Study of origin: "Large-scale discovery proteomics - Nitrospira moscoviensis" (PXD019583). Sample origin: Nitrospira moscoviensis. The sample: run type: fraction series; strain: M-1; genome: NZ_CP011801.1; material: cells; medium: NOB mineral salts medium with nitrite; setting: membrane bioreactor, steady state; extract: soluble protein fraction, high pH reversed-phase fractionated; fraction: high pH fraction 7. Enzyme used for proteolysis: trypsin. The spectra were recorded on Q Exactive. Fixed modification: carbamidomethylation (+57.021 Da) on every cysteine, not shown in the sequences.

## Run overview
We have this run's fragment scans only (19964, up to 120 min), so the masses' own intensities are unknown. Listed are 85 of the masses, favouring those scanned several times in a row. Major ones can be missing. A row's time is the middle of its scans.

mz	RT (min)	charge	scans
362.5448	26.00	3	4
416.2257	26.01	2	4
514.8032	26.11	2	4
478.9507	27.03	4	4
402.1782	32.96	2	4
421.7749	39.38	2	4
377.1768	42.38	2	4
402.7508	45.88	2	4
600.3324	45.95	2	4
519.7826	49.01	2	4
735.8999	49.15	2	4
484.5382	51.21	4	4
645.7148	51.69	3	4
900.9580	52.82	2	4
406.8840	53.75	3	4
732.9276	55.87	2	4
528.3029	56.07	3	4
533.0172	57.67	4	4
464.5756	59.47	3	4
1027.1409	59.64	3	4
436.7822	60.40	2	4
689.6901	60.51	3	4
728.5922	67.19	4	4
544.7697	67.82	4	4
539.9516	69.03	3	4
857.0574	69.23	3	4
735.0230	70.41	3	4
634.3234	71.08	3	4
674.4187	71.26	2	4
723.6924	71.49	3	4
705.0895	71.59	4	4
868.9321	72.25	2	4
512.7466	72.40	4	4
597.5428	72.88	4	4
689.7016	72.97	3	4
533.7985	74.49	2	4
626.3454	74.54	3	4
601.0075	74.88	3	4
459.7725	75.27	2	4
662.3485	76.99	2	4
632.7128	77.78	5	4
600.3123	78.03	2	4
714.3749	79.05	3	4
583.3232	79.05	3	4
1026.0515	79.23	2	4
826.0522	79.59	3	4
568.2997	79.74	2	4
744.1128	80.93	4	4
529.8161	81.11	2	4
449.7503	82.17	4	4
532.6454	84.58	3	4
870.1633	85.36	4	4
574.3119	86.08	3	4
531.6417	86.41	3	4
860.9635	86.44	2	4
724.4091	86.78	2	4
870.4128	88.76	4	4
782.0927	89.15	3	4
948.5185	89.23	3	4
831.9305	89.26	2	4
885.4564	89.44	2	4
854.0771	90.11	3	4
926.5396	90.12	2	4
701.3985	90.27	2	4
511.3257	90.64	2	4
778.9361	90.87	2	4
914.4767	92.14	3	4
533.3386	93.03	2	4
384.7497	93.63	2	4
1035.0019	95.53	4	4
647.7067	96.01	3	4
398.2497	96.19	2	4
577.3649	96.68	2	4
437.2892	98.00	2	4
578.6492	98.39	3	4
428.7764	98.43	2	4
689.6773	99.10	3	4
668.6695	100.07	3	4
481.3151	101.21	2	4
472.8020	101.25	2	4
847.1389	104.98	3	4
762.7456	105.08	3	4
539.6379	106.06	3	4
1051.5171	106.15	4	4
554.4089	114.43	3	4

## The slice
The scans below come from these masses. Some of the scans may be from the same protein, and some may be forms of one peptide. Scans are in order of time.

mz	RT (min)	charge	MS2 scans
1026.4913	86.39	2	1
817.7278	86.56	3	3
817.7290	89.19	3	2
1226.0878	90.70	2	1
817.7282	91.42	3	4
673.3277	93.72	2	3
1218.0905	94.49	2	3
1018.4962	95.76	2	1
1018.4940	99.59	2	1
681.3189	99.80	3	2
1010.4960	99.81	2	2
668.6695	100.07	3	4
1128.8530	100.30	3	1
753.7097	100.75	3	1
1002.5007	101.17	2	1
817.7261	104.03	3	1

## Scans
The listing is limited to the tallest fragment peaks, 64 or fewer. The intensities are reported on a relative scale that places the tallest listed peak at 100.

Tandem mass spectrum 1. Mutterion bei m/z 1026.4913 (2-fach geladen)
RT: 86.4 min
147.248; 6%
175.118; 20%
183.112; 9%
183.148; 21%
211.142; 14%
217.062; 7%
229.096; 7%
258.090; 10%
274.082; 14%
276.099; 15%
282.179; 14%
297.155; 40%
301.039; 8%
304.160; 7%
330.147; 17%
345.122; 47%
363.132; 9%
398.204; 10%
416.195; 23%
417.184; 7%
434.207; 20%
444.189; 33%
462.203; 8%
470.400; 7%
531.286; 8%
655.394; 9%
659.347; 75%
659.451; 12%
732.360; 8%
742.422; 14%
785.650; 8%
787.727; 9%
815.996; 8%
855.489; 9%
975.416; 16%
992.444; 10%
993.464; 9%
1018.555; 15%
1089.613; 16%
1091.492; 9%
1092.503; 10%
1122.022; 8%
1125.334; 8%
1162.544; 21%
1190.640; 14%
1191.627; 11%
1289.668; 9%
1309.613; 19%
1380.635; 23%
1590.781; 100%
Interpretation: AGM[+15.9949]SVPIAFAVW[+31.9898]DGANIER (confidence 90%)
From: Putative Nitrite oxidoreductase, membrane subunit (NITMOv2_3624, A0A0K2GGE5)
Peak identities:
147.248; 6% [unassigned]
175.118; 20% [y1]
183.112; 9% [unassigned]
183.148; 21% [internal-PI-CO]
211.142; 14% [internal-PI]
217.062; 7% [unassigned]
229.096; 7% [unassigned]
258.090; 10% [b3-H2O]
274.082; 14% [unassigned]
276.099; 15% [b3]
282.179; 14% [internal-PIA]
297.155; 40% [unassigned]
301.039; 8% [unassigned]
304.160; 7% [y2]
330.147; 17% [unassigned]
345.122; 47% [b4-H2O]
363.132; 9% [b4]
398.204; 10% [b5-CH4SO]
416.195; 23% [unassigned]
417.184; 7% [unassigned]
434.207; 20% [a5]
444.189; 33% [b5-H2O]
462.203; 8% [b5]
470.400; 7% [unassigned]
531.286; 8% [y4]
655.394; 9% [unassigned]
659.347; 75% [y6]
659.451; 12% [unassigned]
732.360; 8% [unassigned]
742.422; 14% [unassigned]
785.650; 8% [unassigned]
787.727; 9% [unassigned]
815.996; 8% [unassigned]
855.489; 9% [unassigned]
975.416; 16% [y8-NH3]
992.444; 10% [y8]
993.464; 9% [unassigned]
1018.555; 15% [unassigned]
1089.613; 16% [unassigned]
1091.492; 9% [y9]
1092.503; 10% [y9 13C]
1122.022; 8% [unassigned]
1125.334; 8% [unassigned]
1162.544; 21% [y10]
1190.640; 14% [unassigned]
1191.627; 11% [unassigned]
1289.668; 9% [unassigned]
1309.613; 19% [y11]
1380.635; 23% [y12]
1590.781; 100% [y14]

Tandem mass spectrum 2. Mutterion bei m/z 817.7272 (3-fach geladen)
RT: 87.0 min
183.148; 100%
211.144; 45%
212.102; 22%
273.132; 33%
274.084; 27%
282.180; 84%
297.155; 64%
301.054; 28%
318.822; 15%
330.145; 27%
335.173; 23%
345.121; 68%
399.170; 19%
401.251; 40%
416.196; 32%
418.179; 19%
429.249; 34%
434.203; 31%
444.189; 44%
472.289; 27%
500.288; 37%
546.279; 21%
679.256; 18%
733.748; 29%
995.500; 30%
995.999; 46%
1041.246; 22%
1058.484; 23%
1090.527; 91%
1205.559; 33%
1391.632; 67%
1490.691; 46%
Interpretation: AGM[+15.9949]SVPIAFAVWDGANIERN[+0.9840]GMK (confidence 85%)
From: Putative Nitrite oxidoreductase, membrane subunit (NITMOv2_3624, A0A0K2GGE5)
Peak identities:
183.148; 100% [unassigned]
211.144; 45% [unassigned]
212.102; 22% [b3-CH4SO]
273.132; 33% [unassigned]
274.084; 27% [unassigned]
282.180; 84% [internal-PIA]
297.155; 64% [unassigned]
301.054; 28% [unassigned]
318.822; 15% [unassigned]
330.145; 27% [unassigned]
335.173; 23% [y3]
345.121; 68% [b4-H2O]
399.170; 19% [unassigned]
401.251; 40% [unassigned]
416.196; 32% [unassigned]
418.179; 19% [unassigned]
429.249; 34% [internal-PIAF]
434.203; 31% [unassigned]
444.189; 44% [b5-H2O]
472.289; 27% [unassigned]
500.288; 37% [internal-PIAFA]
546.279; 21% [unassigned]
679.256; 18% [unassigned]
733.748; 29% [unassigned]
995.500; 30% [y18 2+]
995.999; 46% [y18 2+ 13C]
1041.246; 22% [unassigned]
1058.484; 23% [unassigned]
1090.527; 91% [y10]
1205.559; 33% [y11]
1391.632; 67% [y12]
1490.691; 46% [y13]

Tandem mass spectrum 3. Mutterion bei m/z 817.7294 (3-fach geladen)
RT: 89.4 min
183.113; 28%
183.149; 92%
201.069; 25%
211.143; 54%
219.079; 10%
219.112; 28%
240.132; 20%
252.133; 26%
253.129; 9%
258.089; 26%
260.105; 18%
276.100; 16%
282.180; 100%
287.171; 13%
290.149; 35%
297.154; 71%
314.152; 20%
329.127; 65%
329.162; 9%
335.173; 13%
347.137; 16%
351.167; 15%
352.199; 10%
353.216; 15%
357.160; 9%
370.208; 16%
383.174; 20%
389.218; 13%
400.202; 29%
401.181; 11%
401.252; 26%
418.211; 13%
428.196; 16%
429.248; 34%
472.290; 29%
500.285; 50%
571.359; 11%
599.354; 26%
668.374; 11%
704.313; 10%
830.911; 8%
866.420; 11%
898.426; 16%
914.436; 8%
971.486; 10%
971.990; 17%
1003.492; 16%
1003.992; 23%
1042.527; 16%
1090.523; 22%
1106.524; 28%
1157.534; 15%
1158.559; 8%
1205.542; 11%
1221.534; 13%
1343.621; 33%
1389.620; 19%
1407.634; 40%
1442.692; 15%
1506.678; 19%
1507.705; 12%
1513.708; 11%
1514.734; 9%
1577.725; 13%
Interpretation: AGMSVPIAFAVWDGANIERN[+0.9840]GM[+15.9949]K (confidence 85%)
From: Putative Nitrite oxidoreductase, membrane subunit (NITMOv2_3624, A0A0K2GGE5)
Peak identities:
183.113; 28% [unassigned]
183.149; 92% [unassigned]
201.069; 25% [unassigned]
211.143; 54% [unassigned]
219.079; 10% [unassigned]
219.112; 28% [unassigned]
240.132; 20% [unassigned]
252.133; 26% [unassigned]
253.129; 9% [unassigned]
258.089; 26% [internal-GMS-H2O]
260.105; 18% [b3]
276.100; 16% [internal-GMS]
282.180; 100% [internal-PIA]
287.171; 13% [y3-CH4SO]
290.149; 35% [internal-AFA]
297.154; 71% [unassigned]
314.152; 20% [unassigned]
329.127; 65% [b4-H2O]
329.162; 9% [unassigned]
335.173; 13% [unassigned]
347.137; 16% [b4]
351.167; 15% [y3]
352.199; 10% [unassigned]
353.216; 15% [unassigned]
357.160; 9% [unassigned]
370.208; 16% [unassigned]
383.174; 20% [unassigned]
389.218; 13% [internal-AFAV]
400.202; 29% [unassigned]
401.181; 11% [internal-VWD]
401.252; 26% [unassigned]
418.211; 13% [unassigned]
428.196; 16% [b5-H2O]
429.248; 34% [internal-PIAF]
472.290; 29% [unassigned]
500.285; 50% [internal-PIAFA]
571.359; 11% [unassigned]
599.354; 26% [internal-PIAFAV]
668.374; 11% [unassigned]
704.313; 10% [y12 2+]
830.911; 8% [unassigned]
866.420; 11% [y16-CH4SO 2+]
898.426; 16% [y16 2+]
914.436; 8% [unassigned]
971.486; 10% [y18-CH4SO 2+]
971.990; 17% [y18-CH4SO 2+ 13C]
1003.492; 16% [y18 2+]
1003.992; 23% [y18 2+ 13C]
1042.527; 16% [y10-CH4SO]
1090.523; 22% [unassigned]
1106.524; 28% [y10]
1157.534; 15% [unassigned]
1158.559; 8% [unassigned]
1205.542; 11% [unassigned]
1221.534; 13% [y11]
1343.621; 33% [y12-CH4SO]
1389.620; 19% [y12-H2O]
1407.634; 40% [y12]
1442.692; 15% [y13-CH4SO]
1506.678; 19% [y13]
1507.705; 12% [unassigned]
1513.708; 11% [unassigned]
1514.734; 9% [unassigned]
1577.725; 13% [y14]

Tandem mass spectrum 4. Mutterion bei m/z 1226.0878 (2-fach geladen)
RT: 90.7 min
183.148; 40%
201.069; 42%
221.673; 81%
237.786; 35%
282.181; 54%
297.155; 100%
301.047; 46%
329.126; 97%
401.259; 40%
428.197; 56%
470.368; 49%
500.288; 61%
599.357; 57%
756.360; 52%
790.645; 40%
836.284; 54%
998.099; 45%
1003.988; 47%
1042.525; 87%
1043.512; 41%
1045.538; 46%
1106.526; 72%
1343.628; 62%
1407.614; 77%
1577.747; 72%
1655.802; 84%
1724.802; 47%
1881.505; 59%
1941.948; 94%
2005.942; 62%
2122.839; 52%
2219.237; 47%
The same neutral mass as scan 3, at another charge. The peaks in common include scan 3's y10, y12 and y14.
Interpretation: AGMSVPIAFAVWDGANIERN[+0.9840]GM[+15.9949]K (confidence 55%)
From: Putative Nitrite oxidoreductase, membrane subunit (NITMOv2_3624, A0A0K2GGE5), if the peptide is right
Peak identities:
183.148; 40% [unassigned]
201.069; 42% [unassigned]
221.673; 81% [unassigned]
237.786; 35% [unassigned]
282.181; 54% [internal-PIA]
297.155; 100% [unassigned]
301.047; 46% [unassigned]
329.126; 97% [b4-H2O]
401.259; 40% [unassigned]
428.197; 56% [b5-H2O]
470.368; 49% [unassigned]
500.288; 61% [internal-PIAFA]
599.357; 57% [internal-PIAFAV]
756.360; 52% [unassigned]
790.645; 40% [unassigned]
836.284; 54% [unassigned]
998.099; 45% [unassigned]
1003.988; 47% [unassigned]
1042.525; 87% [y10-CH4SO]
1043.512; 41% [unassigned]
1045.538; 46% [unassigned]
1106.526; 72% [y10]
1343.628; 62% [y12-CH4SO]
1407.614; 77% [y12]
1577.747; 72% [y14]
1655.802; 84% [unassigned]
1724.802; 47% [y15]
1881.505; 59% [unassigned]
1941.948; 94% [unassigned]
2005.942; 62% [y18]
2122.839; 52% [unassigned]
2219.237; 47% [unassigned]

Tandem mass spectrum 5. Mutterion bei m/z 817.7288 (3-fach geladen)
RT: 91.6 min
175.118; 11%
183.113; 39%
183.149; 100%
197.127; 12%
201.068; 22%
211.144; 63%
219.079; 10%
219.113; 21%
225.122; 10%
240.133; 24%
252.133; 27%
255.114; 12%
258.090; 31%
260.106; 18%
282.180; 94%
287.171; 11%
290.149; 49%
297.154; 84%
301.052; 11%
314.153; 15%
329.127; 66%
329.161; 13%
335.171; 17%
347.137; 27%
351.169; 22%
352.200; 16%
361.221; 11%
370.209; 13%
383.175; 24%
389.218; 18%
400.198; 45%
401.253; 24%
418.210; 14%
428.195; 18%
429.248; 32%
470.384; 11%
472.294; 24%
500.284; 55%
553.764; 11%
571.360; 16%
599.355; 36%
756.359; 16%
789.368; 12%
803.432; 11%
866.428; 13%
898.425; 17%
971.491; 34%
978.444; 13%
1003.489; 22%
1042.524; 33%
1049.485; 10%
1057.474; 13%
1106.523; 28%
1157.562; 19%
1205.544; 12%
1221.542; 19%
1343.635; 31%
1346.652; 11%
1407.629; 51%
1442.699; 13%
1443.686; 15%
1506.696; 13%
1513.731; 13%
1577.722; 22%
The same precursor as scan 3, but 2 min later. Shared peaks include scan 3's y3, y10, y11, y12, y13, y14, y16 2+ and y18 2+.
Interpretation: AGMSVPIAFAVWDGANIERN[+0.9840]GM[+15.9949]K (confidence 90%); alternatively AGMSVPIAFAVWDGAN[+0.9840]IERNGM[+15.9949]K (confidence 5%)
From: Putative Nitrite oxidoreductase, membrane subunit (NITMOv2_3624, A0A0K2GGE5)
Peak identities (first sequence):
175.118; 11% [unassigned]
183.113; 39% [unassigned]
183.149; 100% [unassigned]
197.127; 12% [unassigned]
201.068; 22% [unassigned]
211.144; 63% [unassigned]
219.079; 10% [unassigned]
219.113; 21% [unassigned]
225.122; 10% [unassigned]
240.133; 24% [unassigned]
252.133; 27% [unassigned]
255.114; 12% [unassigned]
258.090; 31% [unassigned]
260.106; 18% [b3]
282.180; 94% [internal-PIA]
287.171; 11% [y3-CH4SO]
290.149; 49% [internal-AFA]
297.154; 84% [unassigned]
301.052; 11% [unassigned]
314.153; 15% [unassigned]
329.127; 66% [b4-H2O]
329.161; 13% [unassigned]
335.171; 17% [unassigned]
347.137; 27% [b4]
351.169; 22% [y3]
352.200; 16% [unassigned]
361.221; 11% [unassigned]
370.209; 13% [unassigned]
383.175; 24% [unassigned]
389.218; 18% [internal-AFAV]
400.198; 45% [unassigned]
401.253; 24% [unassigned]
418.210; 14% [unassigned]
428.195; 18% [b5-H2O]
429.248; 32% [internal-PIAF]
470.384; 11% [unassigned]
472.294; 24% [unassigned]
500.284; 55% [internal-PIAFA]
553.764; 11% [y10 2+]
571.360; 16% [unassigned]
599.355; 36% [internal-PIAFAV]
756.359; 16% [unassigned]
789.368; 12% [y14 2+]
803.432; 11% [unassigned]
866.428; 13% [y16-CH4SO 2+]
898.425; 17% [y16 2+]
971.491; 34% [y18-CH4SO 2+]
978.444; 13% [unassigned]
1003.489; 22% [y18 2+]
1042.524; 33% [y10-CH4SO]
1049.485; 10% [unassigned]
1057.474; 13% [unassigned]
1106.523; 28% [y10]
1157.562; 19% [unassigned]
1205.544; 12% [unassigned]
1221.542; 19% [y11]
1343.635; 31% [y12-CH4SO]
1346.652; 11% [unassigned]
1407.629; 51% [y12]
1442.699; 13% [y13-CH4SO]
1443.686; 15% [unassigned]
1506.696; 13% [y13]
1513.731; 13% [y14-CH4SO]
1577.722; 22% [y14]

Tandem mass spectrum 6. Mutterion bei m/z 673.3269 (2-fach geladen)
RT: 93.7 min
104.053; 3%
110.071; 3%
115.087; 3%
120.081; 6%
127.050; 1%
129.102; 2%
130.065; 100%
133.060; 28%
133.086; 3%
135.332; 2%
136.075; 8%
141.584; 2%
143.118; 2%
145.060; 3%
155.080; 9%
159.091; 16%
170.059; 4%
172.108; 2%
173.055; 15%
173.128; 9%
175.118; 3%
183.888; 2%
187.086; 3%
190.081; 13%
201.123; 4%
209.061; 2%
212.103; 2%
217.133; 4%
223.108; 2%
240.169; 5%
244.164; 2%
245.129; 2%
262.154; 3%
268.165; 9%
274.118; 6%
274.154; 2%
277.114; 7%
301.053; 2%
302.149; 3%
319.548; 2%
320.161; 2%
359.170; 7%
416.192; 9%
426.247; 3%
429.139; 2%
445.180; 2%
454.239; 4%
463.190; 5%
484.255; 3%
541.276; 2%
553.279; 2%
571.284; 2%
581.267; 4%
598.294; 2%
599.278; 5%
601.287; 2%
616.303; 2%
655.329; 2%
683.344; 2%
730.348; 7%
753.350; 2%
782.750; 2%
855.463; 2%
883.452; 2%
Interpretation: SLGPFNPGIWSGN (confidence 99%)
From: Putative Nitrite oxidoreductase, membrane subunit (NITMOv2_3624, A0A0K2GGE5)
Peak identities:
104.053; 3% [unassigned]
110.071; 3% [unassigned]
115.087; 3% [unassigned]
120.081; 6% [imm. F]
127.050; 1% [unassigned]
129.102; 2% [unassigned]
130.065; 100% [unassigned]
133.060; 28% [y1]
133.086; 3% [unassigned]
135.332; 2% [unassigned]
136.075; 8% [unassigned]
141.584; 2% [unassigned]
143.118; 2% [unassigned]
145.060; 3% [unassigned]
155.080; 9% [unassigned]
159.091; 16% [imm. W]
170.059; 4% [unassigned]
172.108; 2% [unassigned]
173.055; 15% [y2-NH3]
173.128; 9% [a2]
175.118; 3% [unassigned]
183.888; 2% [unassigned]
187.086; 3% [unassigned]
190.081; 13% [y2]
201.123; 4% [b2]
209.061; 2% [unassigned]
212.103; 2% [unassigned]
217.133; 4% [unassigned]
223.108; 2% [unassigned]
240.169; 5% [unassigned]
244.164; 2% [unassigned]
245.129; 2% [unassigned]
262.154; 3% [unassigned]
268.165; 9% [internal-LGP]
274.118; 6% [unassigned]
274.154; 2% [unassigned]
277.114; 7% [y3]
301.053; 2% [unassigned]
302.149; 3% [internal-GPF]
319.548; 2% [unassigned]
320.161; 2% [unassigned]
359.170; 7% [internal-PFN]
416.192; 9% [internal-GPFN]
426.247; 3% [unassigned]
429.139; 2% [unassigned]
445.180; 2% [y4-H2O]
454.239; 4% [internal-PGIW]
463.190; 5% [y4]
484.255; 3% [b5-H2O]
541.276; 2% [internal-PGIWS]
553.279; 2% [unassigned]
571.284; 2% [unassigned]
581.267; 4% [unassigned]
598.294; 2% [b6-H2O]
599.278; 5% [b6-NH3]
601.287; 2% [unassigned]
616.303; 2% [b6]
655.329; 2% [unassigned]
683.344; 2% [unassigned]
730.348; 7% [y7]
753.350; 2% [b8-NH3]
782.750; 2% [unassigned]
855.463; 2% [a9]
883.452; 2% [b9]

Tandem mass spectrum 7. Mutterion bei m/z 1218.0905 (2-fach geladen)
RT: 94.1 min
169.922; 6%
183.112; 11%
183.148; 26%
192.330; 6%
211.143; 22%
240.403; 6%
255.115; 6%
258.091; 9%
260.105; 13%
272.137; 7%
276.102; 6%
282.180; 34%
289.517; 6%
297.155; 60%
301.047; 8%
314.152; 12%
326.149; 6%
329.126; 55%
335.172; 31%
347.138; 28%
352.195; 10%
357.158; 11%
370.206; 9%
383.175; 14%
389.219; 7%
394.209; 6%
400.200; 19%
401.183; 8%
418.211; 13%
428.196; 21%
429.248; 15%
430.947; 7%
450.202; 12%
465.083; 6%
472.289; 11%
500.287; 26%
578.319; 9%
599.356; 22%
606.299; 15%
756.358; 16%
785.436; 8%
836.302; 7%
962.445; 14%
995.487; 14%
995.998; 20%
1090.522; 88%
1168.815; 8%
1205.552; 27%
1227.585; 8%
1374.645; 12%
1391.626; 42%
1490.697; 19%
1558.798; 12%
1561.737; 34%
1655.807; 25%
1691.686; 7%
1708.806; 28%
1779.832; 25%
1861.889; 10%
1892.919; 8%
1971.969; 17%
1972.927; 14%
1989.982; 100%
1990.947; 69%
Compared with scan 2, the neutral mass is about 15.99 Da lighter. Shared peaks include scan 2's y3, y10, y11, y12, y13 and y18 2+.
Interpretation: AGMSVPIAFAVWDGANIERN[+0.9840]GMK (confidence 95%)
From: Putative Nitrite oxidoreductase, membrane subunit (NITMOv2_3624, A0A0K2GGE5)
Peak identities:
169.922; 6% [unassigned]
183.112; 11% [unassigned]
183.148; 26% [internal-PI-CO]
192.330; 6% [unassigned]
211.143; 22% [internal-PI]
240.403; 6% [unassigned]
255.115; 6% [unassigned]
258.091; 9% [unassigned]
260.105; 13% [b3]
272.137; 7% [unassigned]
276.102; 6% [unassigned]
282.180; 34% [internal-PIA]
289.517; 6% [unassigned]
297.155; 60% [unassigned]
301.047; 8% [unassigned]
314.152; 12% [unassigned]
326.149; 6% [unassigned]
329.126; 55% [b4-H2O]
335.172; 31% [y3]
347.138; 28% [b4]
352.195; 10% [unassigned]
357.158; 11% [unassigned]
370.206; 9% [unassigned]
383.175; 14% [unassigned]
389.219; 7% [internal-AFAV]
394.209; 6% [unassigned]
400.200; 19% [unassigned]
401.183; 8% [internal-VWD]
418.211; 13% [unassigned]
428.196; 21% [b5-H2O]
429.248; 15% [internal-PIAF]
430.947; 7% [unassigned]
450.202; 12% [y4]
465.083; 6% [unassigned]
472.289; 11% [unassigned]
500.287; 26% [internal-PIAFA]
578.319; 9% [unassigned]
599.356; 22% [internal-PIAFAV]
606.299; 15% [y5]
756.358; 16% [unassigned]
785.436; 8% [unassigned]
836.302; 7% [unassigned]
962.445; 14% [unassigned]
995.487; 14% [y18 2+]
995.998; 20% [y18 2+ 13C]
1090.522; 88% [y10]
1168.815; 8% [unassigned]
1205.552; 27% [y11]
1227.585; 8% [unassigned]
1374.645; 12% [unassigned]
1391.626; 42% [y12]
1490.697; 19% [y13]
1558.798; 12% [unassigned]
1561.737; 34% [y14]
1655.807; 25% [unassigned]
1691.686; 7% [unassigned]
1708.806; 28% [y15]
1779.832; 25% [y16]
1861.889; 10% [unassigned]
1892.919; 8% [y17]
1971.969; 17% [y18-H2O]
1972.927; 14% [y18-NH3]
1989.982; 100% [y18]
1990.947; 69% [unassigned]

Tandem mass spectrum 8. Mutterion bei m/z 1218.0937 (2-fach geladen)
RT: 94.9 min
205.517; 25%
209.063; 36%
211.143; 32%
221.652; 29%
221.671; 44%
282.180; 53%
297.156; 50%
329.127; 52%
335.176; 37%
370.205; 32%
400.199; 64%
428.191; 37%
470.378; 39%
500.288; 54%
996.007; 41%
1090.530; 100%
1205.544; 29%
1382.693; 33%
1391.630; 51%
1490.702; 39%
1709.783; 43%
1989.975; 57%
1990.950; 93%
Same precursor as scan 7. The peaks in common include scan 7's y3, y10, y11, y12, y13 and y18.
Interpretation: AGMSVPIAFAVWDGANIERN[+0.9840]GMK (confidence 85%)
From: Putative Nitrite oxidoreductase, membrane subunit (NITMOv2_3624, A0A0K2GGE5)
Peak identities:
205.517; 25% [unassigned]
209.063; 36% [unassigned]
211.143; 32% [unassigned]
221.652; 29% [unassigned]
221.671; 44% [unassigned]
282.180; 53% [internal-PIA]
297.156; 50% [unassigned]
329.127; 52% [b4-H2O]
335.176; 37% [y3]
370.205; 32% [unassigned]
400.199; 64% [unassigned]
428.191; 37% [b5-H2O]
470.378; 39% [unassigned]
500.288; 54% [internal-PIAFA]
996.007; 41% [unassigned]
1090.530; 100% [y10]
1205.544; 29% [y11]
1382.693; 33% [unassigned]
1391.630; 51% [y12]
1490.702; 39% [y13]
1709.783; 43% [unassigned]
1989.975; 57% [y18]
1990.950; 93% [unassigned]

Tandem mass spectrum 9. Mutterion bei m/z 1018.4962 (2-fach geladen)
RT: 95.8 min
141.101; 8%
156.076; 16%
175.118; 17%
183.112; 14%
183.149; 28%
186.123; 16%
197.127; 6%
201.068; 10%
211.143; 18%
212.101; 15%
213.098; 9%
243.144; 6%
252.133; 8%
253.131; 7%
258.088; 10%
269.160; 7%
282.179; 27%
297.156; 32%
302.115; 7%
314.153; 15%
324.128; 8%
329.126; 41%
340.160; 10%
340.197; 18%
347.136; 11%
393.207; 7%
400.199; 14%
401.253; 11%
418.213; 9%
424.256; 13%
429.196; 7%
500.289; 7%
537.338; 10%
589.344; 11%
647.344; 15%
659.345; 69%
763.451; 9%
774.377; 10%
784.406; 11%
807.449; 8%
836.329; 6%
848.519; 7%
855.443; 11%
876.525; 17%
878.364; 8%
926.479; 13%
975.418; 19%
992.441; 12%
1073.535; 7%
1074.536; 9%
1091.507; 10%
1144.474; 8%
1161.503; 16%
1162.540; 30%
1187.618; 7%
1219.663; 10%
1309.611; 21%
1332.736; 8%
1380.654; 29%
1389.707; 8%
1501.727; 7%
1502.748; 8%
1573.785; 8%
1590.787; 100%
Relative to scan 1, this peptide measures about 15.99 Da lighter. The peaks in common include scan 1's y1, y6, y8, y9, y10, y11, y12 and y14. Moved by the same mass: scan 1's b4 to 347.136.
Interpretation: AGMSVPIAFAVW[+31.9898]DGANIER (confidence 90%)
From: Putative Nitrite oxidoreductase, membrane subunit (NITMOv2_3624, A0A0K2GGE5)
Peak identities:
141.101; 8% [unassigned]
156.076; 16% [unassigned]
175.118; 17% [y1]
183.112; 14% [unassigned]
183.149; 28% [unassigned]
186.123; 16% [unassigned]
197.127; 6% [unassigned]
201.068; 10% [unassigned]
211.143; 18% [unassigned]
212.101; 15% [unassigned]
213.098; 9% [unassigned]
243.144; 6% [unassigned]
252.133; 8% [unassigned]
253.131; 7% [unassigned]
258.088; 10% [unassigned]
269.160; 7% [unassigned]
282.179; 27% [internal-PIA]
297.156; 32% [unassigned]
302.115; 7% [unassigned]
314.153; 15% [unassigned]
324.128; 8% [unassigned]
329.126; 41% [b4-H2O]
340.160; 10% [unassigned]
340.197; 18% [unassigned]
347.136; 11% [b4]
393.207; 7% [unassigned]
400.199; 14% [unassigned]
401.253; 11% [unassigned]
418.213; 9% [unassigned]
424.256; 13% [unassigned]
429.196; 7% [unassigned]
500.289; 7% [unassigned]
537.338; 10% [unassigned]
589.344; 11% [unassigned]
647.344; 15% [unassigned]
659.345; 69% [y6]
763.451; 9% [unassigned]
774.377; 10% [y7]
784.406; 11% [unassigned]
807.449; 8% [unassigned]
836.329; 6% [unassigned]
848.519; 7% [unassigned]
855.443; 11% [unassigned]
876.525; 17% [unassigned]
878.364; 8% [unassigned]
926.479; 13% [unassigned]
975.418; 19% [y8-NH3]
992.441; 12% [y8]
1073.535; 7% [unassigned]
1074.536; 9% [unassigned]
1091.507; 10% [y9]
1144.474; 8% [unassigned]
1161.503; 16% [unassigned]
1162.540; 30% [y10]
1187.618; 7% [unassigned]
1219.663; 10% [unassigned]
1309.611; 21% [y11]
1332.736; 8% [unassigned]
1380.654; 29% [y12]
1389.707; 8% [unassigned]
1501.727; 7% [unassigned]
1502.748; 8% [unassigned]
1573.785; 8% [unassigned]
1590.787; 100% [y14]

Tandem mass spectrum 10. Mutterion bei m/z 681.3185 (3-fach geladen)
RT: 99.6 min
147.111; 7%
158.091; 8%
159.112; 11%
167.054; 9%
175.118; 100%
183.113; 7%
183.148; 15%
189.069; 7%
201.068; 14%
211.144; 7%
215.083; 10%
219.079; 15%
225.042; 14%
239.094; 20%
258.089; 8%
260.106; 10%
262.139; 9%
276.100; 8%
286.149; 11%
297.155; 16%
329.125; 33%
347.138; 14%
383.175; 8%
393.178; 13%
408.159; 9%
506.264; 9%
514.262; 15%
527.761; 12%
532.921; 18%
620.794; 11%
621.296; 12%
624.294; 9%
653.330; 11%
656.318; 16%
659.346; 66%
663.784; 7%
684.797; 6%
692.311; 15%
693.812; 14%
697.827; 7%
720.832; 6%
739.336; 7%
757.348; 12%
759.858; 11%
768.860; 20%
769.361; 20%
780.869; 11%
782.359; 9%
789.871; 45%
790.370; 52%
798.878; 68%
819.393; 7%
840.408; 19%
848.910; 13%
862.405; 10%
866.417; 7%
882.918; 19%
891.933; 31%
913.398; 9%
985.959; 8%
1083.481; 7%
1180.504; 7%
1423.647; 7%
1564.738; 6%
Interpretation: AGMSVPIAFAVWDGANIER with a calcium ion in place of two protons (+37.947 Da); the site is not settled (confidence 40%)
From: Putative Nitrite oxidoreductase, membrane subunit (NITMOv2_3624, A0A0K2GGE5), if the peptide is right
Peak identities:
147.111; 7% [unassigned]
158.091; 8% [y1-NH3]
159.112; 11% [unassigned]
167.054; 9% [unassigned]
175.118; 100% [y1]
183.113; 7% [unassigned]
183.148; 15% [internal-PI-CO]
189.069; 7% [internal-GM]
201.068; 14% [internal-MS-H2O]
211.144; 7% [internal-PI]
215.083; 10% [unassigned]
219.079; 15% [internal-MS]
225.042; 14% [unassigned]
239.094; 20% [unassigned]
258.089; 8% [internal-GMS-H2O]
260.106; 10% [b3]
262.139; 9% [unassigned]
276.100; 8% [internal-GMS]
286.149; 11% [y2-H2O]
297.155; 16% [unassigned]
329.125; 33% [b4-H2O]
347.138; 14% [b4]
383.175; 8% [unassigned]
393.178; 13% [unassigned]
408.159; 9% [unassigned]
506.264; 9% [unassigned]
514.262; 15% [y4-NH3]
527.761; 12% [unassigned]
532.921; 18% [unassigned]
620.794; 11% [unassigned]
621.296; 12% [unassigned]
624.294; 9% [unassigned]
653.330; 11% [unassigned]
656.318; 16% [unassigned]
659.346; 66% [y6]
663.784; 7% [unassigned]
684.797; 6% [y12-H2O 2+]
692.311; 15% [unassigned]
693.812; 14% [y12 2+]
697.827; 7% [unassigned]
720.832; 6% [unassigned]
739.336; 7% [unassigned]
757.348; 12% [unassigned]
759.858; 11% [unassigned]
768.860; 20% [unassigned]
769.361; 20% [unassigned]
780.869; 11% [unassigned]
782.359; 9% [unassigned]
789.871; 45% [y14-H2O 2+]
790.370; 52% [y14-NH3 2+]
798.878; 68% [y14 2+]
819.393; 7% [unassigned]
840.408; 19% [unassigned]
848.910; 13% [unassigned]
862.405; 10% [unassigned]
866.417; 7% [unassigned]
882.918; 19% [y16-H2O 2+]
891.933; 31% [y16 2+]
913.398; 9% [unassigned]
985.959; 8% [y18 2+]
1083.481; 7% [unassigned]
1180.504; 7% [unassigned]
1423.647; 7% [unassigned]
1564.738; 6% [unassigned]

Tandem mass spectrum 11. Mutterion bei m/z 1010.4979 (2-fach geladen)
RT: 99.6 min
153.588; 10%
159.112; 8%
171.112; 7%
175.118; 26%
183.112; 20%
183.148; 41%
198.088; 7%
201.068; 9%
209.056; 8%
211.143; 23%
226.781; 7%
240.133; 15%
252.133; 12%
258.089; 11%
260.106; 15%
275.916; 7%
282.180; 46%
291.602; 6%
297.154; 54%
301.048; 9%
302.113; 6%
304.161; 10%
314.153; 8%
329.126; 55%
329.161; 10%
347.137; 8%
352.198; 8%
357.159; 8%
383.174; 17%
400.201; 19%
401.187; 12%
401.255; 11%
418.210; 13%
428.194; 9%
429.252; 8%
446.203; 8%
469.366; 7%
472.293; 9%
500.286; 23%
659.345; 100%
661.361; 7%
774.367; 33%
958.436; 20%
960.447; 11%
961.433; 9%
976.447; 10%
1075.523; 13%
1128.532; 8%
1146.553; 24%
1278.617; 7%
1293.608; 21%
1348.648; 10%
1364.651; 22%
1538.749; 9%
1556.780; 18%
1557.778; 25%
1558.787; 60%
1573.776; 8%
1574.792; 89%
Relative to scan 1, this peptide measures about 31.99 Da lighter. Recurring here: scan 1's y1, y2 and y6.
Interpretation: AGMSVPIAFAVW[+15.9949]DGANIER (confidence 99%)
From: Putative Nitrite oxidoreductase, membrane subunit (NITMOv2_3624, A0A0K2GGE5)
Peak identities:
153.588; 10% [unassigned]
159.112; 8% [unassigned]
171.112; 7% [internal-AV]
175.118; 26% [y1]
183.112; 20% [unassigned]
183.148; 41% [internal-PI-CO]
198.088; 7% [unassigned]
201.068; 9% [unassigned]
209.056; 8% [unassigned]
211.143; 23% [internal-PI]
226.781; 7% [unassigned]
240.133; 15% [unassigned]
252.133; 12% [unassigned]
258.089; 11% [unassigned]
260.106; 15% [b3]
275.916; 7% [unassigned]
282.180; 46% [internal-PIA]
291.602; 6% [unassigned]
297.154; 54% [unassigned]
301.048; 9% [unassigned]
302.113; 6% [unassigned]
304.161; 10% [y2]
314.153; 8% [unassigned]
329.126; 55% [b4-H2O]
329.161; 10% [unassigned]
347.137; 8% [b4]
352.198; 8% [unassigned]
357.159; 8% [unassigned]
383.174; 17% [unassigned]
400.201; 19% [unassigned]
401.187; 12% [unassigned]
401.255; 11% [unassigned]
418.210; 13% [a5]
428.194; 9% [b5-H2O]
429.252; 8% [unassigned]
446.203; 8% [b5]
469.366; 7% [unassigned]
472.293; 9% [unassigned]
500.286; 23% [internal-PIAFA]
659.345; 100% [y6]
661.361; 7% [unassigned]
774.367; 33% [y7]
958.436; 20% [y8-H2O]
960.447; 11% [unassigned]
961.433; 9% [unassigned]
976.447; 10% [y8]
1075.523; 13% [y9]
1128.532; 8% [y10-H2O]
1146.553; 24% [y10]
1278.617; 7% [unassigned]
1293.608; 21% [y11]
1348.648; 10% [unassigned]
1364.651; 22% [y12]
1538.749; 9% [unassigned]
1556.780; 18% [y14-H2O]
1557.778; 25% [y14-NH3]
1558.787; 60% [unassigned]
1573.776; 8% [unassigned]
1574.792; 89% [y14]

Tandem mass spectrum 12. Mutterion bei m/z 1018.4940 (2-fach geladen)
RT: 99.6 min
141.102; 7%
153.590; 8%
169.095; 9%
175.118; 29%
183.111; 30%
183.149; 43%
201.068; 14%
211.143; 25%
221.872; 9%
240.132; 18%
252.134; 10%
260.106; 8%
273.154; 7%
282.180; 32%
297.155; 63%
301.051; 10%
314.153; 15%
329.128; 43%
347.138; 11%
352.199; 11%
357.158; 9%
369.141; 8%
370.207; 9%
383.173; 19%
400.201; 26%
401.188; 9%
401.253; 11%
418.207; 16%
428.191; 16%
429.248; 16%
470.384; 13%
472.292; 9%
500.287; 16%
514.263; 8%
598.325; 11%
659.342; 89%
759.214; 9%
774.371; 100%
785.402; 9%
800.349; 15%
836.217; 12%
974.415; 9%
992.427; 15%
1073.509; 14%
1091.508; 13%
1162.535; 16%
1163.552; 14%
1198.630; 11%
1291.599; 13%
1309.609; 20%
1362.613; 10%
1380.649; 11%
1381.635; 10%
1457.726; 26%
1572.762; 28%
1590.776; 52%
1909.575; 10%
Same precursor as scan 9, but 4 min later. The peaks in common include scan 9's y6, y7, y8, y9, y10, y11, y12 and y14.
Interpretation: AGMSVPIAFAVW[+31.9898]DGANIER (confidence 90%)
From: Putative Nitrite oxidoreductase, membrane subunit (NITMOv2_3624, A0A0K2GGE5)
Peak identities:
141.102; 7% [unassigned]
153.590; 8% [unassigned]
169.095; 9% [unassigned]
175.118; 29% [y1]
183.111; 30% [unassigned]
183.149; 43% [internal-PI-CO]
201.068; 14% [unassigned]
211.143; 25% [internal-PI]
221.872; 9% [unassigned]
240.132; 18% [unassigned]
252.134; 10% [unassigned]
260.106; 8% [b3]
273.154; 7% [unassigned]
282.180; 32% [internal-PIA]
297.155; 63% [unassigned]
301.051; 10% [unassigned]
314.153; 15% [unassigned]
329.128; 43% [b4-H2O]
347.138; 11% [b4]
352.199; 11% [unassigned]
357.158; 9% [unassigned]
369.141; 8% [unassigned]
370.207; 9% [unassigned]
383.173; 19% [unassigned]
400.201; 26% [unassigned]
401.188; 9% [unassigned]
401.253; 11% [unassigned]
418.207; 16% [unassigned]
428.191; 16% [b5-H2O]
429.248; 16% [internal-PIAF]
470.384; 13% [unassigned]
472.292; 9% [unassigned]
500.287; 16% [internal-PIAFA]
514.263; 8% [y4-NH3]
598.325; 11% [unassigned]
659.342; 89% [y6]
759.214; 9% [unassigned]
774.371; 100% [y7]
785.402; 9% [unassigned]
800.349; 15% [unassigned]
836.217; 12% [unassigned]
974.415; 9% [y8-H2O]
992.427; 15% [y8]
1073.509; 14% [y9-H2O]
1091.508; 13% [y9]
1162.535; 16% [y10]
1163.552; 14% [unassigned]
1198.630; 11% [unassigned]
1291.599; 13% [y11-H2O]
1309.609; 20% [y11]
1362.613; 10% [y12-H2O]
1380.649; 11% [y12]
1381.635; 10% [unassigned]
1457.726; 26% [unassigned]
1572.762; 28% [y14-H2O]
1590.776; 52% [y14]
1909.575; 10% [unassigned]

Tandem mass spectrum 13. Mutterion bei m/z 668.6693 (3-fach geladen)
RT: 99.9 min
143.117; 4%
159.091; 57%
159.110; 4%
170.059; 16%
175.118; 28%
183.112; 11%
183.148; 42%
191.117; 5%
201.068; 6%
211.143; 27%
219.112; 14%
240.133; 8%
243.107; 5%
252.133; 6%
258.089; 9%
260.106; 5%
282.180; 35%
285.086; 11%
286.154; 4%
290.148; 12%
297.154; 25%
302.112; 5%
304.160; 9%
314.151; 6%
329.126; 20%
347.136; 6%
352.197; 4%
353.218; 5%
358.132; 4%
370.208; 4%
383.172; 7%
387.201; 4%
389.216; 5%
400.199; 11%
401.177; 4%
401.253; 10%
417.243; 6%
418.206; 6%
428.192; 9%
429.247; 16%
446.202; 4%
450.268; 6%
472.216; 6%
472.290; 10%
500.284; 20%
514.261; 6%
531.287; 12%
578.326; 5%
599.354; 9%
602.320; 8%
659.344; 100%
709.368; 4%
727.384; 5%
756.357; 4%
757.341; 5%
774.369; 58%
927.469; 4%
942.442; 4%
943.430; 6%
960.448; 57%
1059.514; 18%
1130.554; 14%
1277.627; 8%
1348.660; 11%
Compared with scan 11, the neutral mass is about 16.00 Da lighter. The peaks in common include scan 11's b3, b4, b5, y1, y2, y6 and y7. Shifted by that mass: scan 11's y8 to 960.448, y9 to 1059.514, y10 to 1130.554, y11 to 1277.627, y12 to 1348.660.
Interpretation: AGMSVPIAFAVWDGANIER (confidence 99%)
From: Putative Nitrite oxidoreductase, membrane subunit (NITMOv2_3624, A0A0K2GGE5)
Peak identities:
143.117; 4% [unassigned]
159.091; 57% [imm. W]
159.110; 4% [unassigned]
170.059; 16% [unassigned]
175.118; 28% [y1]
183.112; 11% [unassigned]
183.148; 42% [internal-PI-CO]
191.117; 5% [internal-AF-CO]
201.068; 6% [unassigned]
211.143; 27% [internal-PI]
219.112; 14% [internal-AF]
240.133; 8% [unassigned]
243.107; 5% [internal-GAN]
252.133; 6% [unassigned]
258.089; 9% [unassigned]
260.106; 5% [b3]
282.180; 35% [internal-PIA]
285.086; 11% [unassigned]
286.154; 4% [y2-H2O]
290.148; 12% [internal-AFA]
297.154; 25% [unassigned]
302.112; 5% [internal-WD]
304.160; 9% [y2]
314.151; 6% [unassigned]
329.126; 20% [b4-H2O]
347.136; 6% [b4]
352.197; 4% [unassigned]
353.218; 5% [unassigned]
358.132; 4% [internal-DGAN]
370.208; 4% [unassigned]
383.172; 7% [unassigned]
387.201; 4% [unassigned]
389.216; 5% [internal-AFAV]
400.199; 11% [unassigned]
401.177; 4% [internal-VWD]
401.253; 10% [unassigned]
417.243; 6% [y3]
418.206; 6% [a5]
428.192; 9% [b5-H2O]
429.247; 16% [internal-PIAF]
446.202; 4% [b5]
450.268; 6% [unassigned]
472.216; 6% [y8-NH3 2+]
472.290; 10% [unassigned]
500.284; 20% [internal-PIAFA]
514.261; 6% [y4-NH3]
531.287; 12% [y4]
578.326; 5% [unassigned]
599.354; 9% [internal-PIAFAV]
602.320; 8% [y5]
659.344; 100% [y6]
709.368; 4% [b8-H2O]
727.384; 5% [b8]
756.357; 4% [y7-H2O]
757.341; 5% [y7-NH3]
774.369; 58% [y7]
927.469; 4% [b10-H2O]
942.442; 4% [y8-H2O]
943.430; 6% [y8-NH3]
960.448; 57% [y8]
1059.514; 18% [y9]
1130.554; 14% [y10]
1277.627; 8% [y11]
1348.660; 11% [y12]

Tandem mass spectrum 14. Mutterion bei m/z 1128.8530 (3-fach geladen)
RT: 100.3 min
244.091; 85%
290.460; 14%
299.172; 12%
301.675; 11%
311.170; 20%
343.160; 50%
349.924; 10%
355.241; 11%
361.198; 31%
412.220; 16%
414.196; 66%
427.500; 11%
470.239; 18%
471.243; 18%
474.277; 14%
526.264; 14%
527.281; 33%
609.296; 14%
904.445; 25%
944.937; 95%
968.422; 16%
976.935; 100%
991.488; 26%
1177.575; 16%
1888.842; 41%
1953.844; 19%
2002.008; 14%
Interpretation: DQVAIMFPVNTSGAPPFQCM[+15.9949]GQSGGTTNIWR selected as M+1 (confidence 75%); alternatively DQVAIMFPVN[+0.9840]TSGAPPFQCM[+15.9949]GQSGGTTNIWR (confidence 10%)
From: Putative Nitrite oxidoreductase, membrane subunit (NITMOv2_3624, A0A0K2GGE5)
Peak identities (first sequence):
244.091; 85% [b2]
290.460; 14% [unassigned]
299.172; 12% [unassigned]
301.675; 11% [unassigned]
311.170; 20% [internal-PVN]
343.160; 50% [b3]
349.924; 10% [unassigned]
355.241; 11% [unassigned]
361.198; 31% [y2]
412.220; 16% [unassigned]
414.196; 66% [b4]
427.500; 11% [unassigned]
470.239; 18% [internal-PPFQ]
471.243; 18% [unassigned]
474.277; 14% [y3]
526.264; 14% [unassigned]
527.281; 33% [b5]
609.296; 14% [unassigned]
904.445; 25% [y8]
944.937; 95% [y17-CH4SO 2+]
968.422; 16% [y17-NH3 2+]
976.935; 100% [y17 2+]
991.488; 26% [y9]
1177.575; 16% [unassigned]
1888.842; 41% [unassigned]
1953.844; 19% [unassigned]
2002.008; 14% [unassigned]

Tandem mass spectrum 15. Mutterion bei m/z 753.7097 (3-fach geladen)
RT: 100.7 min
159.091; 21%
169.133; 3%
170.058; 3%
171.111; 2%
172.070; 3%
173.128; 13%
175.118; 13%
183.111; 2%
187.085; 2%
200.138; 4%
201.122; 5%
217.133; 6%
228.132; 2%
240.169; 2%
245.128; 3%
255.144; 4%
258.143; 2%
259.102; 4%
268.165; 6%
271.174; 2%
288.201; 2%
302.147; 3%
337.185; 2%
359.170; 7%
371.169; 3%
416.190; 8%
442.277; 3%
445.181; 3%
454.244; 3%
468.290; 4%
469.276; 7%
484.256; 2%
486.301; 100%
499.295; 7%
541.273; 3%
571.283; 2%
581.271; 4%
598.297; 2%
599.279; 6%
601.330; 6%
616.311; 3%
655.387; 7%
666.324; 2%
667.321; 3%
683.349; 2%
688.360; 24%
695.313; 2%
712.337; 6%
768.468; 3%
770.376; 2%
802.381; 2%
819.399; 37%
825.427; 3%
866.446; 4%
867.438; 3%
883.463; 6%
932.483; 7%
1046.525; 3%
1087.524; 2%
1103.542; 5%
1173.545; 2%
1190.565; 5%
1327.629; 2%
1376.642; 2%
Against scan 6, the neutral mass is about 913.47 Da heavier. The peaks in common include scan 6's b2, b6 and b9. Moved by the same mass: that scan's y1 to 1046.525 (y9 here), y2 to 1103.542 (y10 here), y3 to 1190.565 (y11 here), y4 to 1376.642 (y12 here).
Interpretation: SLGPFNPGIWSGNIMSDPTLR (confidence 99%)
From: Putative Nitrite oxidoreductase, membrane subunit (NITMOv2_3624, A0A0K2GGE5)
Peak identities:
159.091; 21% [imm. W]
169.133; 3% [unassigned]
170.058; 3% [unassigned]
171.111; 2% [internal-LG]
172.070; 3% [internal-GN]
173.128; 13% [a2]
175.118; 13% [y1]
183.111; 2% [b2-H2O]
187.085; 2% [unassigned]
200.138; 4% [internal-NI-CO]
201.122; 5% [b2]
217.133; 6% [internal-PF-CO]
228.132; 2% [internal-NI]
240.169; 2% [unassigned]
245.128; 3% [internal-PF]
255.144; 4% [unassigned]
258.143; 2% [b3]
259.102; 4% [internal-SGN]
268.165; 6% [internal-LGP]
271.174; 2% [y2-NH3]
288.201; 2% [y2]
302.147; 3% [internal-GPF]
337.185; 2% [b4-H2O]
359.170; 7% [internal-PFN]
371.169; 3% [unassigned]
416.190; 8% [internal-GPFN]
442.277; 3% [unassigned]
445.181; 3% [internal-WSGN]
454.244; 3% [internal-PGIW]
468.290; 4% [y4-H2O]
469.276; 7% [y4-NH3]
484.256; 2% [b5-H2O]
486.301; 100% [y4]
499.295; 7% [unassigned]
541.273; 3% [internal-PGIWS]
571.283; 2% [unassigned]
581.271; 4% [unassigned]
598.297; 2% [b6-H2O]
599.279; 6% [b6-NH3]
601.330; 6% [y5]
616.311; 3% [b6]
655.387; 7% [unassigned]
666.324; 2% [unassigned]
667.321; 3% [unassigned]
683.349; 2% [unassigned]
688.360; 24% [y6]
695.313; 2% [unassigned]
712.337; 6% [unassigned]
768.468; 3% [unassigned]
770.376; 2% [b8]
802.381; 2% [y7-NH3]
819.399; 37% [y7]
825.427; 3% [unassigned]
866.446; 4% [b9-NH3]
867.438; 3% [unassigned]
883.463; 6% [b9]
932.483; 7% [y8]
1046.525; 3% [y9]
1087.524; 2% [unassigned]
1103.542; 5% [y10]
1173.545; 2% [y11-NH3]
1190.565; 5% [y11]
1327.629; 2% [b13]
1376.642; 2% [y12]

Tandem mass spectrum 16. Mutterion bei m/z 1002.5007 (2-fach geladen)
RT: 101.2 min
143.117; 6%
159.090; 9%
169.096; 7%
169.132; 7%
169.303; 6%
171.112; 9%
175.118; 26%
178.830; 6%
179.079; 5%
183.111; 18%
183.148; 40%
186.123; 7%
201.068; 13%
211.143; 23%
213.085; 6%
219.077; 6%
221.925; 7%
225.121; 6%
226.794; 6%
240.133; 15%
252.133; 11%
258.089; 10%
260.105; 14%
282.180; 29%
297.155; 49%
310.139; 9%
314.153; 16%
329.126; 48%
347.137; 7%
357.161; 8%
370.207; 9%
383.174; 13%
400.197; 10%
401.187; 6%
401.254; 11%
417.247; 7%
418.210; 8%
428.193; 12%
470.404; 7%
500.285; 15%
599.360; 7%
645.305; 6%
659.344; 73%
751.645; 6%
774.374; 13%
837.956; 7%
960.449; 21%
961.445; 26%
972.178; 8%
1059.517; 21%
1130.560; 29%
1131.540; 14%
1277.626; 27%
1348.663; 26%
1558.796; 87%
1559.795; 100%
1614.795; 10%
Same neutral mass as scan 13, in a different charge state. Recurring here: that scan's y3, y6, y7, y8, y9, y10, y11 and y12.
Interpretation: AGMSVPIAFAVWDGANIER (confidence 99%)
From: Putative Nitrite oxidoreductase, membrane subunit (NITMOv2_3624, A0A0K2GGE5)
Peak identities:
143.117; 6% [internal-AV-CO]
159.090; 9% [imm. W]
169.096; 7% [unassigned]
169.132; 7% [unassigned]
169.303; 6% [unassigned]
171.112; 9% [internal-AV]
175.118; 26% [y1]
178.830; 6% [unassigned]
179.079; 5% [unassigned]
183.111; 18% [unassigned]
183.148; 40% [internal-PI-CO]
186.123; 7% [unassigned]
201.068; 13% [internal-MS-H2O]
211.143; 23% [internal-PI]
213.085; 6% [unassigned]
219.077; 6% [internal-MS]
221.925; 7% [unassigned]
225.121; 6% [unassigned]
226.794; 6% [unassigned]
240.133; 15% [unassigned]
252.133; 11% [unassigned]
258.089; 10% [unassigned]
260.105; 14% [b3]
282.180; 29% [internal-PIA]
297.155; 49% [unassigned]
310.139; 9% [unassigned]
314.153; 16% [unassigned]
329.126; 48% [b4-H2O]
347.137; 7% [b4]
357.161; 8% [unassigned]
370.207; 9% [unassigned]
383.174; 13% [unassigned]
400.197; 10% [unassigned]
401.187; 6% [unassigned]
401.254; 11% [unassigned]
417.247; 7% [y3]
418.210; 8% [unassigned]
428.193; 12% [b5-H2O]
470.404; 7% [unassigned]
500.285; 15% [internal-PIAFA]
599.360; 7% [unassigned]
645.305; 6% [unassigned]
659.344; 73% [y6]
751.645; 6% [unassigned]
774.374; 13% [y7]
837.956; 7% [unassigned]
960.449; 21% [y8]
961.445; 26% [unassigned]
972.178; 8% [unassigned]
1059.517; 21% [y9]
1130.560; 29% [y10]
1131.540; 14% [unassigned]
1277.626; 27% [y11]
1348.663; 26% [y12]
1558.796; 87% [y14]
1559.795; 100% [y14 13C]
1614.795; 10% [unassigned]

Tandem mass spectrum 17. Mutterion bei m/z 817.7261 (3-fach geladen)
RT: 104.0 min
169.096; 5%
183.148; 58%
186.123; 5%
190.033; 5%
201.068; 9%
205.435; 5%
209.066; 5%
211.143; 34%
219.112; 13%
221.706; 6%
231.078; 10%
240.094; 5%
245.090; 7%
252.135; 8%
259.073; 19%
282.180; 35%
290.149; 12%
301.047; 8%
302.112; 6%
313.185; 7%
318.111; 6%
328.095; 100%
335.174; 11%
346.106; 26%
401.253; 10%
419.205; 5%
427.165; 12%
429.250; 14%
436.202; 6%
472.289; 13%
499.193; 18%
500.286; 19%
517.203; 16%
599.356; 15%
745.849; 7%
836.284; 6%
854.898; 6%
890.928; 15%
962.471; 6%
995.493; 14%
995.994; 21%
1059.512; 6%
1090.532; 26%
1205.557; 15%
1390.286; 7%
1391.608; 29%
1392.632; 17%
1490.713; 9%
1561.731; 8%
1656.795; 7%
Same precursor as scan 2, but 17 min later. Recurring here: that scan's y3, y10, y11, y13 and y18 2+.
Interpretation: AGM[+15.9949]SVPIAFAVWDGANIERN[+0.9840]GMK (confidence 85%); alternatively AGM[+15.9949]SVPIAFAVWDGAN[+0.9840]IERNGMK (confidence 5%)
From: Putative Nitrite oxidoreductase, membrane subunit (NITMOv2_3624, A0A0K2GGE5)
Peak identities (first sequence):
169.096; 5% [unassigned]
183.148; 58% [unassigned]
186.123; 5% [unassigned]
190.033; 5% [unassigned]
201.068; 9% [unassigned]
205.435; 5% [unassigned]
209.066; 5% [unassigned]
211.143; 34% [unassigned]
219.112; 13% [unassigned]
221.706; 6% [unassigned]
231.078; 10% [unassigned]
240.094; 5% [unassigned]
245.090; 7% [unassigned]
252.135; 8% [unassigned]
259.073; 19% [unassigned]
282.180; 35% [unassigned]
290.149; 12% [unassigned]
301.047; 8% [unassigned]
302.112; 6% [unassigned]
313.185; 7% [unassigned]
318.111; 6% [unassigned]
328.095; 100% [unassigned]
335.174; 11% [y3]
346.106; 26% [unassigned]
401.253; 10% [unassigned]
419.205; 5% [unassigned]
427.165; 12% [unassigned]
429.250; 14% [unassigned]
436.202; 6% [unassigned]
472.289; 13% [unassigned]
499.193; 18% [unassigned]
500.286; 19% [unassigned]
517.203; 16% [unassigned]
599.356; 15% [unassigned]
745.849; 7% [y13 2+]
836.284; 6% [unassigned]
854.898; 6% [y15 2+]
890.928; 15% [unassigned]
962.471; 6% [y8]
995.493; 14% [y18 2+]
995.994; 21% [y18 2+ 13C]
1059.512; 6% [unassigned]
1090.532; 26% [y10]
1205.557; 15% [y11]
1390.286; 7% [unassigned]
1391.608; 29% [unassigned]
1392.632; 17% [unassigned]
1490.713; 9% [y13]
1561.731; 8% [y14]
1656.795; 7% [unassigned]

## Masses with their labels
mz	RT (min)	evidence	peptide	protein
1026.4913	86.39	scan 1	AGM[+15.9949]SVPIAFAVW[+31.9898]DGANIER	Putative Nitrite oxidoreductase, membrane subunit (A0A0K2GGE5)
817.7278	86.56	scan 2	AGM[+15.9949]SVPIAFAVWDGANIERN[+0.9840]GMK	Putative Nitrite oxidoreductase, membrane subunit (A0A0K2GGE5)
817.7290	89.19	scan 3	AGMSVPIAFAVWDGANIERN[+0.9840]GM[+15.9949]K	Putative Nitrite oxidoreductase, membrane subunit (A0A0K2GGE5)
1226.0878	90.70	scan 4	AGMSVPIAFAVWDGANIERN[+0.9840]GM[+15.9949]K (uncertain)	Putative Nitrite oxidoreductase, membrane subunit (A0A0K2GGE5), if the peptide is right
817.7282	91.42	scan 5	AGMSVPIAFAVWDGANIERN[+0.9840]GM[+15.9949]K (site uncertain)	Putative Nitrite oxidoreductase, membrane subunit (A0A0K2GGE5)
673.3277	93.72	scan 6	SLGPFNPGIWSGN	Putative Nitrite oxidoreductase, membrane subunit (A0A0K2GGE5)
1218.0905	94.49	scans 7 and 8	AGMSVPIAFAVWDGANIERN[+0.9840]GMK	Putative Nitrite oxidoreductase, membrane subunit (A0A0K2GGE5)
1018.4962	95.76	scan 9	AGMSVPIAFAVW[+31.9898]DGANIER	Putative Nitrite oxidoreductase, membrane subunit (A0A0K2GGE5)
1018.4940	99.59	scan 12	AGMSVPIAFAVW[+31.9898]DGANIER	Putative Nitrite oxidoreductase, membrane subunit (A0A0K2GGE5)
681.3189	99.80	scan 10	AGMSVPIAFAVWDGANIER, carrying a calcium ion in place of two protons (+37.947 Da) at an undetermined site (only a guess)	Putative Nitrite oxidoreductase, membrane subunit (A0A0K2GGE5), if the peptide is right
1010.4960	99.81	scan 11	AGMSVPIAFAVW[+15.9949]DGANIER	Putative Nitrite oxidoreductase, membrane subunit (A0A0K2GGE5)
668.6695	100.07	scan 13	AGMSVPIAFAVWDGANIER	Putative Nitrite oxidoreductase, membrane subunit (A0A0K2GGE5)
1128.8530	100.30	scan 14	DQVAIMFPVNTSGAPPFQCM[+15.9949]GQSGGTTNIWR selected as M+1 (uncertain)	Putative Nitrite oxidoreductase, membrane subunit (A0A0K2GGE5)
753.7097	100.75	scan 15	SLGPFNPGIWSGNIMSDPTLR	Putative Nitrite oxidoreductase, membrane subunit (A0A0K2GGE5)
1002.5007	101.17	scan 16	AGMSVPIAFAVWDGANIER	Putative Nitrite oxidoreductase, membrane subunit (A0A0K2GGE5)
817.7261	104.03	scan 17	AGM[+15.9949]SVPIAFAVWDGANIERN[+0.9840]GMK (site uncertain)	Putative Nitrite oxidoreductase, membrane subunit (A0A0K2GGE5)

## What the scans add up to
- Scans 1, 2, 3, 5, 6, 7, 8, 9, 11, 12, 13, 14, 15, 16 and 17: 5 peptides of Putative Nitrite oxidoreductase, membrane subunit (NITMOv2_3624, A0A0K2GGE5). These scans cover residues 121-151, 199-219 and 284-306 of its 316 residues. Scans 4 and 10 may belong here too.